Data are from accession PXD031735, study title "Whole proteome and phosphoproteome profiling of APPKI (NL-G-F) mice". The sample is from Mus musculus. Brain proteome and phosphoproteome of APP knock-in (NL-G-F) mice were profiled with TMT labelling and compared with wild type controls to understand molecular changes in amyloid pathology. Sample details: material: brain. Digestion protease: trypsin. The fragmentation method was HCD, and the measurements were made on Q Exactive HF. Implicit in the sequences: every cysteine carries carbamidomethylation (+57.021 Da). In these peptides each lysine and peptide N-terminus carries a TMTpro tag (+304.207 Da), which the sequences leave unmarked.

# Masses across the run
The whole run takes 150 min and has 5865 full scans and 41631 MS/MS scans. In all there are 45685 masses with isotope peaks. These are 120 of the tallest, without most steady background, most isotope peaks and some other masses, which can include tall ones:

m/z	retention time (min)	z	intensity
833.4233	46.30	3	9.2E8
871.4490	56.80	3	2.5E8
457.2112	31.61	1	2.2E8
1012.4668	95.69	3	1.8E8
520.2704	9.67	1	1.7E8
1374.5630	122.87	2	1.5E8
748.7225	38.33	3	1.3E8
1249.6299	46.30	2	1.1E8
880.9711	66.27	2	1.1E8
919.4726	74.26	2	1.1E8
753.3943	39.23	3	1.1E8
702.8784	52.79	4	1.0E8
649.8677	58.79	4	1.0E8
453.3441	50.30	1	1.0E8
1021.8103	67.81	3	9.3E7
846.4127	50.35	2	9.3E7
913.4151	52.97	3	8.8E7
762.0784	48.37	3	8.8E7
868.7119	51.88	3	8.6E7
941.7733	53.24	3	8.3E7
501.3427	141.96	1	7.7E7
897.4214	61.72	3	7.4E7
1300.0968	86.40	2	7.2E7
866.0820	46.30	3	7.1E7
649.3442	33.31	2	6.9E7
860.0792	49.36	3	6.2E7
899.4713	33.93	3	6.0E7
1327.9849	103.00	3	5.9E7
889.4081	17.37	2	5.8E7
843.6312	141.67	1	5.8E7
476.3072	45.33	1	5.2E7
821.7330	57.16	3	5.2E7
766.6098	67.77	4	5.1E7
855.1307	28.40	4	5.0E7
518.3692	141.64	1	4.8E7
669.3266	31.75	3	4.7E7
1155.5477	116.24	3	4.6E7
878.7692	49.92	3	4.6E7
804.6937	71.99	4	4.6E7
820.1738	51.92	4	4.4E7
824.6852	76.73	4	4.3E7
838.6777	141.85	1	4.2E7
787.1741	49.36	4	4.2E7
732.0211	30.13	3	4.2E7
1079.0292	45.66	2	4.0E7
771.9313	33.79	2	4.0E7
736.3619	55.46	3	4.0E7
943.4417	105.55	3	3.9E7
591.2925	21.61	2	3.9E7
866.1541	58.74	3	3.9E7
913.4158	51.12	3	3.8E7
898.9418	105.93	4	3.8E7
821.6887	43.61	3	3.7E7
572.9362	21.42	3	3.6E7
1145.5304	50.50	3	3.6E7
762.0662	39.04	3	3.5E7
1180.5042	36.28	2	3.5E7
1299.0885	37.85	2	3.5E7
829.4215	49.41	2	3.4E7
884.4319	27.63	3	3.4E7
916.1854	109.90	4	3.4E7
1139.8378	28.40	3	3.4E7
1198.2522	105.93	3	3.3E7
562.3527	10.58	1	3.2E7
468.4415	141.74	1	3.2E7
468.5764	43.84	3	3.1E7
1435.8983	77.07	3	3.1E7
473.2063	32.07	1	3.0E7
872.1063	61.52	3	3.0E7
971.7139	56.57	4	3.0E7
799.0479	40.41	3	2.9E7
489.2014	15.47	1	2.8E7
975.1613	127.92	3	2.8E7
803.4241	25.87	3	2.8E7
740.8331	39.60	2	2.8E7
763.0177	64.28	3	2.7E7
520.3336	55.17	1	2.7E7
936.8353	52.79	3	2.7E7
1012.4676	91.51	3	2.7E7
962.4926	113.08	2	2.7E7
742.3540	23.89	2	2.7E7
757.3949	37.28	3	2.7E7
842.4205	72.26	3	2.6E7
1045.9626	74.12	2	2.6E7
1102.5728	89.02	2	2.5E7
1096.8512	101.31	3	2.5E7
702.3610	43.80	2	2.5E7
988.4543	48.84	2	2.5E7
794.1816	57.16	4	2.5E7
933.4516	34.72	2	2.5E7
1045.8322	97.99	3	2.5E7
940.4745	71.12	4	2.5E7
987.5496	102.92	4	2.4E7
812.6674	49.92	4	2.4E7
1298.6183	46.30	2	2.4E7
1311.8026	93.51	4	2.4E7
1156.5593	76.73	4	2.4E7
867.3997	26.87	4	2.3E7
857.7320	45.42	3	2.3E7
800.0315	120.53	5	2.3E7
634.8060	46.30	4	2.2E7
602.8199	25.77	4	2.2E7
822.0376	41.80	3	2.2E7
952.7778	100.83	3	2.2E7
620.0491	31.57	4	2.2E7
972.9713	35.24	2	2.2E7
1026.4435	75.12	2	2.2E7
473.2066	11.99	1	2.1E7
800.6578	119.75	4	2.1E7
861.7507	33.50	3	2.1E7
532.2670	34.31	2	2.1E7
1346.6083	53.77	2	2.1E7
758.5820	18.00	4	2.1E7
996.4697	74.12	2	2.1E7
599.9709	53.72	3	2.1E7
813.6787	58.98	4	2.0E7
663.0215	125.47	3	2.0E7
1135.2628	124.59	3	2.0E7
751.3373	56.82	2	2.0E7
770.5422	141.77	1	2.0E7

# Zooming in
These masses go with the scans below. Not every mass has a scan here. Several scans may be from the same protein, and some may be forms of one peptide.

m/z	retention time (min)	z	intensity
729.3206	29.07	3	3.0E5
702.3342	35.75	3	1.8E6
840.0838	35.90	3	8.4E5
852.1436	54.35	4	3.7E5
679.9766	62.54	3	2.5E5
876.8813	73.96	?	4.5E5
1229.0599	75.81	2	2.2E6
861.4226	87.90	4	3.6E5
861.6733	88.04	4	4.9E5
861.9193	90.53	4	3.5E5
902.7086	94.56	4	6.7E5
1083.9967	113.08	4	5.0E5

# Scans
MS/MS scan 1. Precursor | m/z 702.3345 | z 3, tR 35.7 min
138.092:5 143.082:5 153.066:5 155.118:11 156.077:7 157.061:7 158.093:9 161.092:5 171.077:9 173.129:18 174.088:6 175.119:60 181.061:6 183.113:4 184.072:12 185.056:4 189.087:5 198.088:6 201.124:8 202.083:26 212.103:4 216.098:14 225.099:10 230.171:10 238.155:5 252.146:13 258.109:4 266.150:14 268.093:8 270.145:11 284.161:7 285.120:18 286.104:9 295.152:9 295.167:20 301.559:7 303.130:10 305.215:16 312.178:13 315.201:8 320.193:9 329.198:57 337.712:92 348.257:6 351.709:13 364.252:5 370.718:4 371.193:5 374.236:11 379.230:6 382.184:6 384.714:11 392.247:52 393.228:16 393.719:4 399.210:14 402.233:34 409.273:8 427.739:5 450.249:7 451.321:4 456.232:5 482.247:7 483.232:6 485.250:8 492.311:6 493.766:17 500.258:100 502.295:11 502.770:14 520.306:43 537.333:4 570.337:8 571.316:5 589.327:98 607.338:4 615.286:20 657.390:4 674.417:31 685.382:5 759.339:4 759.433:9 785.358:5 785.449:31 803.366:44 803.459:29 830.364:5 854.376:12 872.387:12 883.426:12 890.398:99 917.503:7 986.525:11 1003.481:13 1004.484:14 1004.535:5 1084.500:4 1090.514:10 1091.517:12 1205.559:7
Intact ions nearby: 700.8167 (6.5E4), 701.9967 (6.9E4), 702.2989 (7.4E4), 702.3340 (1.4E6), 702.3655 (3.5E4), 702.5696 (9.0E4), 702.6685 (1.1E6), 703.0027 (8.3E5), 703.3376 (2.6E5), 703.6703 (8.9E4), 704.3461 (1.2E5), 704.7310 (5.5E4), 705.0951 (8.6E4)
Leading candidate: SQS[+79.9663]LTNSLSTSDTSHR
How sure: 0.95
Source protein: Synapsin-3 (Syn3, Q8JZP2)
Matched peaks:
* 500.258 = y4
* 890.398 = y8
* 589.327 = b3-H3PO4
* 175.119 = y1
* 392.247 = b1
* 803.366 = y7
* 520.306 = b2
* 803.459 = b5-H3PO4
* 202.083 = int NS
* 615.286 = y5
* 285.120 = int TNS-H2O
* 173.129 = int SL-CO
* 305.215 = tag ion
* 399.210 = y3
* 216.098 = int TN
* 1004.484 = y9 isotope
* 1003.481 = y9
* 312.178 = y2
* 184.072 = int NS-H2O
* 1091.517 = y10 isotope
* 872.387 = y8-H2O
* 883.426 = b5-H2O
* 502.295 = b2-H2O
* 1090.514 = y10
* 303.130 = int TNS
* 225.099 = int SH
* 295.152 = y2-NH3
* 171.077 = int ST-H2O
* 158.093 = y1-NH3
* 201.124 = int SL
* 917.503 = b6-H3PO4
* 482.247 = y4-H2O
* 174.088 = int NS-CO
* 198.088 = int TN-H2O
* 483.232 = y4-NH3
* 492.311 = a2
* 382.184 = y3-NH3
* 364.252 = a1
* 161.092 = int ST-CO
* 189.087 = int ST
* 785.358 = y7-H2O
* 1004.535 = b7-H3PO4
* 183.113 = int SL-H2O
* 1084.500 = b7-H2O

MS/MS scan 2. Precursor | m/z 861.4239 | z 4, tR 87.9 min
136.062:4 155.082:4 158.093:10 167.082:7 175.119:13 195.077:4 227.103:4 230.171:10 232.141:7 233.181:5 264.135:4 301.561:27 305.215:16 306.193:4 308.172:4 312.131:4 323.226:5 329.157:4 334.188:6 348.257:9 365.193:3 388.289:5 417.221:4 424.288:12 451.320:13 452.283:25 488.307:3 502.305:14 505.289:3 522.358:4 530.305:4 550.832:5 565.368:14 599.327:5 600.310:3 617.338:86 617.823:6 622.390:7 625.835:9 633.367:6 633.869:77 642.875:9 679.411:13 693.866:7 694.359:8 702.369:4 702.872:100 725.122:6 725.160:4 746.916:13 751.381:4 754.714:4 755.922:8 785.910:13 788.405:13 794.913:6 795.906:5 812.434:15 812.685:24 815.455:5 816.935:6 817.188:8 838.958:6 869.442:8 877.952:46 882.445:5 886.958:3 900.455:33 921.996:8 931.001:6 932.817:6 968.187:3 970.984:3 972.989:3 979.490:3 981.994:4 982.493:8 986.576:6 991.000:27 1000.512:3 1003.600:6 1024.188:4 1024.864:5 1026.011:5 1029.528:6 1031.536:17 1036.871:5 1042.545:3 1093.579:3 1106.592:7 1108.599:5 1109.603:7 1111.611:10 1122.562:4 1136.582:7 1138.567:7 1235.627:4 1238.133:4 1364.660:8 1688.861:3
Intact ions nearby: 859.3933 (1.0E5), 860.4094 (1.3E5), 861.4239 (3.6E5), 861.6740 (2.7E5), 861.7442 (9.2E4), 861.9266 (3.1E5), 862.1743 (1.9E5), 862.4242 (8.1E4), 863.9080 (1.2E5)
Leading candidate: FLGGPARPPS[+79.9663]PEPSPS[+79.9663]PGPPRPADSLANGR
How sure: 0.95
Also possible: FLGGPARPPS[+79.9663]PEPS[+79.9663]PSPGPPRPADSLANGR (0.05)
Source protein: Beta-1 adrenergic receptor (Adrb1, P34971)
Matched peaks for the first candidate:
* 702.872 = y14²⁺
* 617.338 = y6
* 633.869 = b10-H3PO4²⁺
* 877.952 = y18-H3PO4²⁺
* 900.455 = y9
* 991.000 = y20-H3PO4²⁺
* 452.283 = b1
* 305.215 = tag ion
* 565.368 = b2
* 502.305 = b7²⁺
* 175.119 = y1
* 679.411 = b4
* 746.916 = b12-H3PO4²⁺
* 785.910 = y16-H3PO4²⁺
* 424.288 = a1
* 158.093 = y1-NH3
* 625.835 = y12²⁺
* 694.359 = y14-NH3²⁺
* 622.390 = b3
* 1136.582 = y11-NH3
* 693.866 = y14-H2O²⁺
* 232.141 = y2
* 838.958 = b14-H3PO4²⁺
* 986.576 = b7-NH3
* 1003.600 = b7
* 795.906 = b12²⁺
* 882.445 = y9-H2O
* 550.832 = b8²⁺
* 599.327 = y6-H2O
* 530.305 = y5
* 329.157 = y3-NH3
* 155.082 = int GP
* 417.221 = y4
* 227.103 = int PE
* 600.310 = y6-NH3
* 505.289 = int PGPPR
* 970.984 = b16-H3PO4²⁺

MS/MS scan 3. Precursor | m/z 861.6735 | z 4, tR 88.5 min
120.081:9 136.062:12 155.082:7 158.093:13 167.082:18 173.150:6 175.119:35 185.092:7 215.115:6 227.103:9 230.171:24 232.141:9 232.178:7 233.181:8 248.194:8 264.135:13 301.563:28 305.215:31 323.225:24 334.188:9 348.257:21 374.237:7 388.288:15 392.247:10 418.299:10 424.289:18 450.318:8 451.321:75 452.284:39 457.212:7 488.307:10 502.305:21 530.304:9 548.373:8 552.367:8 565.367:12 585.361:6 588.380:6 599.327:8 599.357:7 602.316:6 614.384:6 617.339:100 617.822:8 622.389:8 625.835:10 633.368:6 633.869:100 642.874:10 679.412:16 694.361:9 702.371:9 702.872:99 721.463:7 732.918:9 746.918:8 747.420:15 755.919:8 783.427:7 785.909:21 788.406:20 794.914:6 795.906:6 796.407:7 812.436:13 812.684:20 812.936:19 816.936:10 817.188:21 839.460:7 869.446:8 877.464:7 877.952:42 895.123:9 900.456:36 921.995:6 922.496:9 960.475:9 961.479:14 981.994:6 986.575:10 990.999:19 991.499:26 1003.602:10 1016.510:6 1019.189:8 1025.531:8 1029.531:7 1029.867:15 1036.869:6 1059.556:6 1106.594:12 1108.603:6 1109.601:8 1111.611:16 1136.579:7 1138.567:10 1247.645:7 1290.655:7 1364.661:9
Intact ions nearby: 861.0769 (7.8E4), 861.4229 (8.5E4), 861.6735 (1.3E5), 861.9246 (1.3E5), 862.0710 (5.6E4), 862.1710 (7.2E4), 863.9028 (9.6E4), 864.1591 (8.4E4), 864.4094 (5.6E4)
Leading candidate: FLGGPARPPS[+79.9663]PEPSPS[+79.9663]PGPPRPADSLANGR with an M+1 precursor
How sure: 0.85
Also possible: FLGGPARPPS[+79.9663]PEPS[+79.9663]PSPGPPRPADSLANGR with an M+1 precursor (0.15)
Source protein: Beta-1 adrenergic receptor (Adrb1, P34971)
Matched peaks for the first candidate:
* 617.339 = y6
* 633.869 = b10-H3PO4²⁺
* 702.872 = y14²⁺
* 877.952 = y18-H3PO4²⁺
* 452.284 = b1
* 900.456 = y9
* 175.119 = y1
* 305.215 = tag ion
* 991.499 = y20-H3PO4²⁺ isotope
* 502.305 = b7²⁺
* 785.909 = y16-H3PO4²⁺
* 990.999 = y20-H3PO4²⁺
* 424.289 = a1
* 167.082 = int PS-H2O
* 679.412 = b4
* 747.420 = b12-H3PO4²⁺ isotope
* 158.093 = y1-NH3
* 565.367 = b2
* 625.835 = y12²⁺
* 1003.602 = b7
* 986.575 = b7-NH3
* 530.304 = y5
* 694.361 = y14-NH3²⁺
* 120.081 = Imm-F
* 232.141 = y2
* 227.103 = int PE
* 599.327 = y6-H2O
* 622.389 = b3
* 746.918 = b12-H3PO4²⁺
* 796.407 = b12²⁺ isotope
* 1136.579 = y11-NH3
* 1290.655 = y13-NH3
* 155.082 = int GP
* 185.092 = int PS
* 599.357 = b9²⁺
* 795.906 = b12²⁺
* 215.115 = y2-NH3

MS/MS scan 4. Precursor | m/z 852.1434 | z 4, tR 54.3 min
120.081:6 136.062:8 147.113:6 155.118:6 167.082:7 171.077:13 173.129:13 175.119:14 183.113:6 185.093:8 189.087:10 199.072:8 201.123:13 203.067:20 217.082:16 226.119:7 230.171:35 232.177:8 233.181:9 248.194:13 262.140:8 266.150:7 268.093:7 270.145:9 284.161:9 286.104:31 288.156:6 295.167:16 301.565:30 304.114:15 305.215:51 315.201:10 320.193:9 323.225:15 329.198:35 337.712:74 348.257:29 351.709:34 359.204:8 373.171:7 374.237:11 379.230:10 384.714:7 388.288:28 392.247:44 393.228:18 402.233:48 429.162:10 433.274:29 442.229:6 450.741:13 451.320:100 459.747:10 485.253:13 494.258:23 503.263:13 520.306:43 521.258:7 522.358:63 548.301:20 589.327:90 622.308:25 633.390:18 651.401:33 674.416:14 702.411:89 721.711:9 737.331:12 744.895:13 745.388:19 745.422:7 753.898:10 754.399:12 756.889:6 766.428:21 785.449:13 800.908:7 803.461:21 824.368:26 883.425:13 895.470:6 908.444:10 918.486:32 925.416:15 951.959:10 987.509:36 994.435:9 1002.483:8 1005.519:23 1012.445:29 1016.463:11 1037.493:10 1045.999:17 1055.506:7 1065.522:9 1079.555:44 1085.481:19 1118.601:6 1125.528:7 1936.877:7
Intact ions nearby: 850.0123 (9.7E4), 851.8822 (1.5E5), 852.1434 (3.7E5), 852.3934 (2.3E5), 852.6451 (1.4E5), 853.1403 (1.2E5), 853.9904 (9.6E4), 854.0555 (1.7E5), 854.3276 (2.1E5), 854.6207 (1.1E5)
Leading candidate: SQS[+79.9663]LTNSLSTSDTSHRGT[+79.9663]PSEDEAK with an M+2 precursor
How sure: 0.55
Also possible: SQS[+79.9663]LTN[+0.9840]S[+79.9663]LSTSDTSHRGTPSEDEAK with an M+1 precursor (0.25); SQS[+79.9663]LTNSLSTSDT[+79.9663]SHRGTPSEDEAK with an M+2 precursor (0.05); SQS[+79.9663]LTNSLSTSDTS[+79.9663]HRGTPSEDEAK with an M+2 precursor (0.05)
Source protein: Synapsin-3 (Syn3, Q8JZP2)
Matched peaks for the first candidate:
* 451.320 = y1
* 589.327 = b3-H3PO4
* 702.411 = b4-H3PO4
* 522.358 = y2
* 305.215 = tag ion
* 1079.555 = y7
* 392.247 = b1
* 520.306 = b2
* 651.401 = y3
* 286.104 = int TSD-H2O
* 803.461 = b5-H3PO4
* 766.428 = y4
* 1085.481 = b7-NH3
* 633.390 = y3-H2O
* 1045.999 = y17-H3PO4²⁺
* 304.114 = int TSD
* 883.425 = b5-H2O
* 908.444 = y14-H3PO4²⁺
* 429.162 = int PSED
* 951.959 = y15-H3PO4²⁺
* 270.145 = int SLS-H2O
* 1002.483 = y16-H3PO4²⁺
* 288.156 = int SLS
* 756.889 = y11-H3PO4²⁺
* 895.470 = y5

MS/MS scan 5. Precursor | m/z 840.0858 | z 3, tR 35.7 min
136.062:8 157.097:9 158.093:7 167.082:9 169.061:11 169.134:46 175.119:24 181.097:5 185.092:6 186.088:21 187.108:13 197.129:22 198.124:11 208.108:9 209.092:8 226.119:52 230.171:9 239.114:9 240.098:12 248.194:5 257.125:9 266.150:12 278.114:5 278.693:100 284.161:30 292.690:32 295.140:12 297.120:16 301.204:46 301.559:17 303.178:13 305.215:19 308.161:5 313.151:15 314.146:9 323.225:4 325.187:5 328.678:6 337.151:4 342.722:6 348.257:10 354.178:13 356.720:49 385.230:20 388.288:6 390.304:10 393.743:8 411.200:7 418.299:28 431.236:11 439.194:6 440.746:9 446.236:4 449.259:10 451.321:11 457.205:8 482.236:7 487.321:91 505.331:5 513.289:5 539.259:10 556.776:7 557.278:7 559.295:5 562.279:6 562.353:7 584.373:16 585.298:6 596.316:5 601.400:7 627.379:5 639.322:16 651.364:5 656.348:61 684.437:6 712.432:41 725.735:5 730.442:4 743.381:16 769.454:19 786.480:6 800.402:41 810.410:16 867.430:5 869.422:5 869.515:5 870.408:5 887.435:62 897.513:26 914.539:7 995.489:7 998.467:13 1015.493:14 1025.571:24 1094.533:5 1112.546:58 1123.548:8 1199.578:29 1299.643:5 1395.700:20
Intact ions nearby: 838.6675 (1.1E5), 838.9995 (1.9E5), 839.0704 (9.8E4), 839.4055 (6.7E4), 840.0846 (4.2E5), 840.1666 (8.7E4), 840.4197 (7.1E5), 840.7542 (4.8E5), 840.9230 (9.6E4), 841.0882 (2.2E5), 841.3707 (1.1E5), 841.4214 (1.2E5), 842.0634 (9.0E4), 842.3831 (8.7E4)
Leading candidate: LS[+79.9663]PQGQQPVSPQSGSPQQQR
How sure: 0.99
Source protein: Synapsin-3 (Syn3, Q8JZP2)
Matched peaks:
* 487.321 = b2-H3PO4
* 887.435 = y8
* 656.348 = y5
* 1112.546 = y10
* 226.119 = int PQ
* 169.134 = int PV-CO
* 712.432 = b4-H3PO4
* 800.402 = y7
* 284.161 = int PVS
* 1199.578 = y11
* 418.299 = b1
* 897.513 = b6-H3PO4
* 1025.571 = b7-H3PO4
* 175.119 = y1
* 197.129 = int PV
* 186.088 = int QG
* 1395.700 = y13
* 305.215 = tag ion
* 769.454 = b5-H3PO4
* 743.381 = y6
* 584.373 = b3-H3PO4
* 810.410 = b4
* 639.322 = y5-NH3
* 313.151 = int SPQ
* 1015.493 = y9
* 187.108 = int VS
* 303.178 = y2
* 998.467 = y9-NH3
* 354.178 = int QQP
* 295.140 = int SPQ-H2O
* 266.150 = int PVS-H2O
* 431.236 = y3
* 198.124 = int PQ-CO
* 390.304 = a1
* 539.259 = int PQGQQ
* 257.125 = int QQ
* 314.146 = int QGQ
* 167.082 = int SP-H2O
* 157.097 = int SP-CO
* 457.205 = int PQSGS
* 1123.548 = b7
* 557.278 = y10²⁺ isotope
* 158.093 = y1-NH3
* 482.236 = int PQQQ
* 995.489 = b6
* 411.200 = int PQGQ
* 556.776 = y10²⁺
* 185.092 = int SP
* 328.678 = y5²⁺
* 585.298 = b2
* 325.187 = int QPV
* 867.430 = b5
* 869.422 = y8-H2O
* 559.295 = y4
* 1094.533 = y10-H2O
* 870.408 = y8-NH3

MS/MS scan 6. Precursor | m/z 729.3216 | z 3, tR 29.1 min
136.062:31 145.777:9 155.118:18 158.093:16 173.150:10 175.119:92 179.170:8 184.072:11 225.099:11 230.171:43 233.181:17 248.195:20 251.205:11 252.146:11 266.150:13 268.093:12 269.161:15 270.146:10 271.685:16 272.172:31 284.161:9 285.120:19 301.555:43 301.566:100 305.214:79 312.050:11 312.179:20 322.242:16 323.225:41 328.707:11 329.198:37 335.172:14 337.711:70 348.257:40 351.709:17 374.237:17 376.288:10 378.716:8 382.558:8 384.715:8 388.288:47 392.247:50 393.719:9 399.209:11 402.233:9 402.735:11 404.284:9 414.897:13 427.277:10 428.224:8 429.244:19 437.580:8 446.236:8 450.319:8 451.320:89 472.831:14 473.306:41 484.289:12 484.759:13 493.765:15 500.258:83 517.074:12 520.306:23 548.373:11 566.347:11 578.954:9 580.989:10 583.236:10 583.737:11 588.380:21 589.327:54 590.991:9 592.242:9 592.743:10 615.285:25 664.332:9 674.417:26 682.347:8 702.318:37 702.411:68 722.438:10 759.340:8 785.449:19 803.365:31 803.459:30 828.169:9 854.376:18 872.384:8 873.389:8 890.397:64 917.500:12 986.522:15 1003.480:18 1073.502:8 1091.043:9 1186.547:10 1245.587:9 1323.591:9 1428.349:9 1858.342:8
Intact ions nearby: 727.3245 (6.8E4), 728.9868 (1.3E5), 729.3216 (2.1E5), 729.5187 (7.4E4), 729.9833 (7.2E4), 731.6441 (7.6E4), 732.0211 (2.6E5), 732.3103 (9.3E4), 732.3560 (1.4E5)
Leading candidate: SQS[+79.9663]LTNS[+79.9663]LSTSDTSHR with an M+1 precursor
How sure: 0.98
Source protein: Synapsin-3 (Syn3, Q8JZP2)
Matched peaks:
* 175.119 = y1
* 500.258 = y4
* 305.214 = tag ion
* 702.411 = b4-H3PO4
* 890.397 = y8
* 589.327 = b3-H3PO4
* 392.247 = b1
* 702.318 = y6
* 803.365 = y7
* 803.459 = b5-H3PO4
* 615.285 = y5
* 520.306 = b2
* 312.179 = y2
* 1003.480 = y9
* 158.093 = y1-NH3
* 917.500 = b6-H3PO4
* 399.209 = y3
* 1186.547 = y11-H3PO4
* 873.389 = y8-H2O isotope
* 872.384 = y8-H2O

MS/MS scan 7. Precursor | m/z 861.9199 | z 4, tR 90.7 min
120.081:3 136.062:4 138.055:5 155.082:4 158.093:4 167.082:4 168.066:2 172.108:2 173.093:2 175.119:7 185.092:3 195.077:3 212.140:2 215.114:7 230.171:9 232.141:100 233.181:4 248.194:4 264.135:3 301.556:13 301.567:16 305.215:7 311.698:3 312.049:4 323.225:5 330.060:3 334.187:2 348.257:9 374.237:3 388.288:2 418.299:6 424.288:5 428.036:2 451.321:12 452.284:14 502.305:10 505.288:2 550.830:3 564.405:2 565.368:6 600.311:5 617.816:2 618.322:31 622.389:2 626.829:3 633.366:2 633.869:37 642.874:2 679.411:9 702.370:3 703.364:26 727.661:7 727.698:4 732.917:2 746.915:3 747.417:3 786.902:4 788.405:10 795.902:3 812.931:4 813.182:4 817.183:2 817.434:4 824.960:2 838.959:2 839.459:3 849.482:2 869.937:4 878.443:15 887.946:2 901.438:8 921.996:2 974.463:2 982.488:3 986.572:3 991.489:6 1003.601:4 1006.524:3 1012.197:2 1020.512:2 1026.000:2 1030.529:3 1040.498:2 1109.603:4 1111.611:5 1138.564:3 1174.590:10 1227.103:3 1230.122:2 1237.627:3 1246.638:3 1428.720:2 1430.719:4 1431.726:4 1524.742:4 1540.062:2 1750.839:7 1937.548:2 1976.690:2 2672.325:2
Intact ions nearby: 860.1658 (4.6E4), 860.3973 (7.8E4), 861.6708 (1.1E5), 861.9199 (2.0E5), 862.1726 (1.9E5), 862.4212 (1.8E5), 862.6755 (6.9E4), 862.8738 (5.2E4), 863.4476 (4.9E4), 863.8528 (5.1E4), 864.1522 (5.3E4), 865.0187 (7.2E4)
Leading candidate: FLGGPARPPS[+79.9663]PEPSPS[+79.9663]PGPPRPADSLAN[+0.9840]GR with an M+1 precursor
How sure: 0.90
Source protein: Beta-1 adrenergic receptor (Adrb1, P34971)
Matched peaks:
* 232.141 = y2
* 633.869 = b10-H3PO4²⁺
* 618.322 = y6
* 703.364 = y14²⁺
* 878.443 = y18-H3PO4²⁺
* 452.284 = b1
* 502.305 = b7²⁺
* 679.411 = b4
* 901.438 = y9
* 215.114 = y2-NH3
* 305.215 = tag ion
* 175.119 = y1
* 565.368 = b2
* 991.489 = y20-H3PO4²⁺
* 424.288 = a1
* 600.311 = y6-H2O
* 786.902 = b12-H2O²⁺
* 158.093 = y1-NH3
* 167.082 = int PS-H2O
* 155.082 = int GP
* 1003.601 = b7
* 747.417 = b12-H3PO4²⁺ isotope
* 746.915 = b12-H3PO4²⁺
* 986.572 = b7-NH3
* 185.092 = int PS
* 795.902 = b12²⁺
* 120.081 = Imm-F
* 839.459 = b14-H3PO4²⁺ isotope
* 550.830 = b8²⁺
* 505.288 = int PGPPR
* 887.946 = b14²⁺
* 617.816 = y12-NH3²⁺
* 622.389 = b3
* 838.959 = b14-H3PO4²⁺

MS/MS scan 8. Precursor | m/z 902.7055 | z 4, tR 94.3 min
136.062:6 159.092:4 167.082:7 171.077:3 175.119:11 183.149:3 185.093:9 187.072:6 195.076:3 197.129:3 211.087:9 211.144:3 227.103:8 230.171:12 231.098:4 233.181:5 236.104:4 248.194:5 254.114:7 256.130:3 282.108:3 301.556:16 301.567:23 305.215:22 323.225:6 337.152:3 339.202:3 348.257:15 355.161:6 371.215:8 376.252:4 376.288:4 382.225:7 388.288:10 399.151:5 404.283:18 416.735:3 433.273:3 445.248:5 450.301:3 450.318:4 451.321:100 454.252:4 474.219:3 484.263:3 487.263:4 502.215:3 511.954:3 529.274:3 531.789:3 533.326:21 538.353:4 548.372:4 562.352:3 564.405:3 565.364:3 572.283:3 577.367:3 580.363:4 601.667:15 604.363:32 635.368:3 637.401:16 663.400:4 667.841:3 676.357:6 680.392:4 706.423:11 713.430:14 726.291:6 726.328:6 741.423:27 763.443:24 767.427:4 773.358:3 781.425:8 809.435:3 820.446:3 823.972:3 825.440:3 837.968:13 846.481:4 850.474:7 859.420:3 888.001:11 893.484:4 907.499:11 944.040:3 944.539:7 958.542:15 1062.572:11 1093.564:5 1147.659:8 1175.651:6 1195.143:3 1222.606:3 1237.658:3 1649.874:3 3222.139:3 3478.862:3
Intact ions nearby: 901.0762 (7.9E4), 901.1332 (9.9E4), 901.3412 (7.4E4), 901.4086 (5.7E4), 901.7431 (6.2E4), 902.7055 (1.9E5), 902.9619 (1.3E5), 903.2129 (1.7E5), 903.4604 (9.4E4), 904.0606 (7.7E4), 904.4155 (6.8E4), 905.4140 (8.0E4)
Leading candidate: VEAHPENNRPIIQIPSSTEGEGSGS[+79.9663]WK
How sure: 0.98
Source protein: Phospholipid phosphatase-related protein type 4 (Plppr4, Q7TME0)
Matched peaks:
* 451.321 = y1
* 604.363 = b3
* 741.423 = b4
* 763.443 = y4-H3PO4
* 305.215 = tag ion
* 533.326 = b2
* 404.283 = b1
* 637.401 = y2
* 958.542 = b14²⁺
* 601.667 = b13³⁺
* 713.430 = a4
* 837.968 = b12²⁺
* 706.423 = y3-H3PO4
* 907.499 = y6-H3PO4
* 185.093 = int PS
* 227.103 = int PE
* 371.215 = b4²⁺
* 781.425 = b11²⁺
* 382.225 = y4-H3PO4²⁺
* 167.082 = int PS-H2O
* 850.474 = y5-H3PO4
* 676.357 = b9²⁺
* 187.072 = int EG
* 1093.564 = y8-H3PO4
* 231.098 = int TE
* 893.484 = b13-NH3²⁺
* 376.288 = a1
* 159.092 = Imm-W
* 454.252 = y6-H3PO4²⁺
* 339.202 = int QIP
* 484.263 = b6²⁺
* 1222.606 = y9-H3PO4
* 183.149 = int PI-CO
* 502.215 = int PSSTE
* 211.144 = int PI
* 1237.658 = b20²⁺
* 825.440 = b20³⁺
* 667.841 = b9-NH3²⁺

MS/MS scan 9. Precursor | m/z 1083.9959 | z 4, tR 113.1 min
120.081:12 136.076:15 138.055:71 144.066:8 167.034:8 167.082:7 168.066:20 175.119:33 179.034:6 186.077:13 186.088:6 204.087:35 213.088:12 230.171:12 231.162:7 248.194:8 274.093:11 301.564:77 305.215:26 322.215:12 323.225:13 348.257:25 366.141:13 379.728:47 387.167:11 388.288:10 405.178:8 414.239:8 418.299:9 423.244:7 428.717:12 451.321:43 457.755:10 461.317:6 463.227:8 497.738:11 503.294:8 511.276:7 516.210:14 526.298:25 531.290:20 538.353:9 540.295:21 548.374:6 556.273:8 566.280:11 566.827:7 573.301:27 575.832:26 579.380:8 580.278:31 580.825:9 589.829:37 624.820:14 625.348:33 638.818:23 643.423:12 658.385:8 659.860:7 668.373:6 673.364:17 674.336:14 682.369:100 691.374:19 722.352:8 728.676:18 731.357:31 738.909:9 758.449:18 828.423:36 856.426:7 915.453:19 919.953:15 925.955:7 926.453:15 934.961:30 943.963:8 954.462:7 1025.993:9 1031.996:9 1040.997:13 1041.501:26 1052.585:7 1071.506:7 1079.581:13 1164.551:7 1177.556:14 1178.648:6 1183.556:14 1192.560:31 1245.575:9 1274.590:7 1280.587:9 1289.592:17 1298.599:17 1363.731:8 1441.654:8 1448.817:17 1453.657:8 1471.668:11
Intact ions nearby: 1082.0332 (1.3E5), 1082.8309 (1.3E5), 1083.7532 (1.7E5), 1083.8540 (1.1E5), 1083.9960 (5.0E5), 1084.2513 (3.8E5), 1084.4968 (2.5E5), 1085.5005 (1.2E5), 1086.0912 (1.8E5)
Leading candidate: RLS[+79.9663]DSSFVANLPNGYM[+15.9949]PDLQRPESSSS[+79.9663]SPASPATER with an M+2 precursor
How sure: 0.40
Also possible: RLS[+79.9663]DSSFVANLPNGYM[+15.9949]PDLQRPESSS[+79.9663]SSPASPATER with an M+2 precursor (0.25); RLS[+79.9663]DSSFVANLPNGYM[+15.9949]PDLQRPESSSSS[+79.9663]PASPATER with an M+2 precursor (0.15); RLS[+79.9663]DSSFVANLPNGYM[+15.9949]PDLQRPESS[+79.9663]SSSPASPATER with an M+2 precursor (0.10)
Source protein: Synapsin-3 (Syn3, Q8JZP2)
Matched peaks for the first candidate:
* 682.369 = b10-H3PO4²⁺
* 379.728 = b4-H3PO4²⁺
* 589.829 = b8-H3PO4²⁺
* 828.423 = y8
* 175.119 = y1
* 625.348 = b9-H3PO4²⁺
* 580.278 = b7-H2O²⁺
* 934.961 = y18-H3PO4²⁺
* 573.301 = y5
* 305.215 = tag ion
* 1041.501 = y20-H3PO4²⁺ isotope
* 638.818 = b8²⁺
* 540.295 = b7-H3PO4²⁺
* 915.453 = y9
* 758.449 = b4-H3PO4
* 136.076 = Imm-Y
* 1177.556 = b7
* 674.336 = b9²⁺
* 1079.581 = b7-H3PO4
* 1040.997 = y20-H3PO4²⁺
* 120.081 = Imm-F
* 322.215 = b3-H3PO4²⁺
* 643.423 = b3-H3PO4
* 428.717 = b4²⁺
* 213.088 = int PD
* 1471.668 = y15-H3PO4
* 738.909 = b11-H3PO4²⁺
* 1245.575 = y13-H3PO4
* 463.227 = b5-H2O²⁺
* 556.273 = y5-NH3
* 1363.731 = b10-H3PO4
* 722.352 = b10-H2O²⁺
* 856.426 = b4
* 423.244 = b5-H3PO4²⁺
* 231.162 = b1²⁺
* 1071.506 = y11-H3PO4
* 1178.648 = b8-H3PO4
* 186.088 = int AN
* 461.317 = b1

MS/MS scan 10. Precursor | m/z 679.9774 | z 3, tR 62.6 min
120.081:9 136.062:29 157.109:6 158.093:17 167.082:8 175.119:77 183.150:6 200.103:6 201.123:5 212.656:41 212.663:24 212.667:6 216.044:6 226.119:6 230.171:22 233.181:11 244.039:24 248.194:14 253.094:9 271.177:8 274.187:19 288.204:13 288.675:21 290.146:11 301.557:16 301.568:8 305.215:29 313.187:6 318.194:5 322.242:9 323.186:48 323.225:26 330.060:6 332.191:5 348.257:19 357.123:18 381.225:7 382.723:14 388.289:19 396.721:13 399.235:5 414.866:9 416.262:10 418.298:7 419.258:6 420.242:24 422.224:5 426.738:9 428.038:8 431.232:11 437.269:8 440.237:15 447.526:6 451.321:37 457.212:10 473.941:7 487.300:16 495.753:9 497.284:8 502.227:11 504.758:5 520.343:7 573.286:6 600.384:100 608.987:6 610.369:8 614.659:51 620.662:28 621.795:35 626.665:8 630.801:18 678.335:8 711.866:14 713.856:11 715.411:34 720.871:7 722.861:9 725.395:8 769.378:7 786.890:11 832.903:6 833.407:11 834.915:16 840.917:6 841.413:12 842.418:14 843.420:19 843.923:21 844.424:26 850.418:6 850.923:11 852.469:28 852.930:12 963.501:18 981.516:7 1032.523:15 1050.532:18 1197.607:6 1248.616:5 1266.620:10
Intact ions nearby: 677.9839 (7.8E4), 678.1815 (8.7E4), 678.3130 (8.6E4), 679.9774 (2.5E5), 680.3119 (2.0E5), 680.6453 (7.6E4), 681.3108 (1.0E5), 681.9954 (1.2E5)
Leading candidate: DRS[+79.9663]FS[+79.9663]EHDLAQLR
How sure: 0.99
Source protein: Protein spire homolog 2 (Spire2, Q8K1S6)
Matched peaks:
* 600.384 = y5
* 175.119 = y1
* 323.186 = b3-H3PO4²⁺
* 715.411 = y6
* 305.215 = tag ion
* 852.469 = y7
* 420.242 = b1
* 288.675 = b2²⁺
* 963.501 = y8-H2O
* 1050.532 = y9-H3PO4
* 158.093 = y1-NH3
* 487.300 = y4
* 396.721 = b4-H3PO4²⁺
* 288.204 = y2
* 416.262 = y3
* 120.081 = Imm-F
* 426.738 = y7²⁺
* 271.177 = y2-NH3
* 981.516 = y8
* 157.109 = y1-H2O
* 313.187 = int LAQ
* 1197.607 = y10-H3PO4
* 399.235 = y3-NH3

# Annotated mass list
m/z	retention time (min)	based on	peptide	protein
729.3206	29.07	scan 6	SQS[+79.9663]LTNS[+79.9663]LSTSDTSHR with an M+1 precursor	Syn3
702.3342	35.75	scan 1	SQS[+79.9663]LTNSLSTSDTSHR	Syn3
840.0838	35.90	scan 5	LS[+79.9663]PQGQQPVSPQSGSPQQQR	Syn3
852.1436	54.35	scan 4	SQS[+79.9663]LTNSLSTSDTSHRGT[+79.9663]PSEDEAK with an M+2 precursor (modification uncertain)	Syn3
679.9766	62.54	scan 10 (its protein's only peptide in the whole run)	DRS[+79.9663]FS[+79.9663]EHDLAQLR	Spire2 (rests on one peptide)
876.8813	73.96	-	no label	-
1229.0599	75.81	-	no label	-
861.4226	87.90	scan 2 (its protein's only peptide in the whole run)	FLGGPARPPS[+79.9663]PEPSPS[+79.9663]PGPPRPADSLANGR (site uncertain)	Adrb1 (rests on one peptide)
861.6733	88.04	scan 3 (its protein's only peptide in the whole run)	FLGGPARPPS[+79.9663]PEPSPS[+79.9663]PGPPRPADSLANGR with an M+1 precursor (site uncertain)	Adrb1 (rests on one peptide)
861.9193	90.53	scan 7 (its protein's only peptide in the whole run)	FLGGPARPPS[+79.9663]PEPSPS[+79.9663]PGPPRPADSLAN[+0.9840]GR with an M+1 precursor	Adrb1 (rests on one peptide)
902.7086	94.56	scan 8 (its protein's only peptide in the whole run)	VEAHPENNRPIIQIPSSTEGEGSGS[+79.9663]WK	Plppr4 (rests on one peptide)
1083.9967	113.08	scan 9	RLS[+79.9663]DSSFVANLPNGYM[+15.9949]PDLQRPESSSS[+79.9663]SPASPATER with an M+2 precursor (site uncertain)	Syn3

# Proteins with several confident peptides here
- Scans 1, 4, 5, 6 and 9: 4 peptides of Synapsin-3 (Syn3, Q8JZP2). These scans cover residues 7-42, 460-479 and 538-562 of its 579 residues.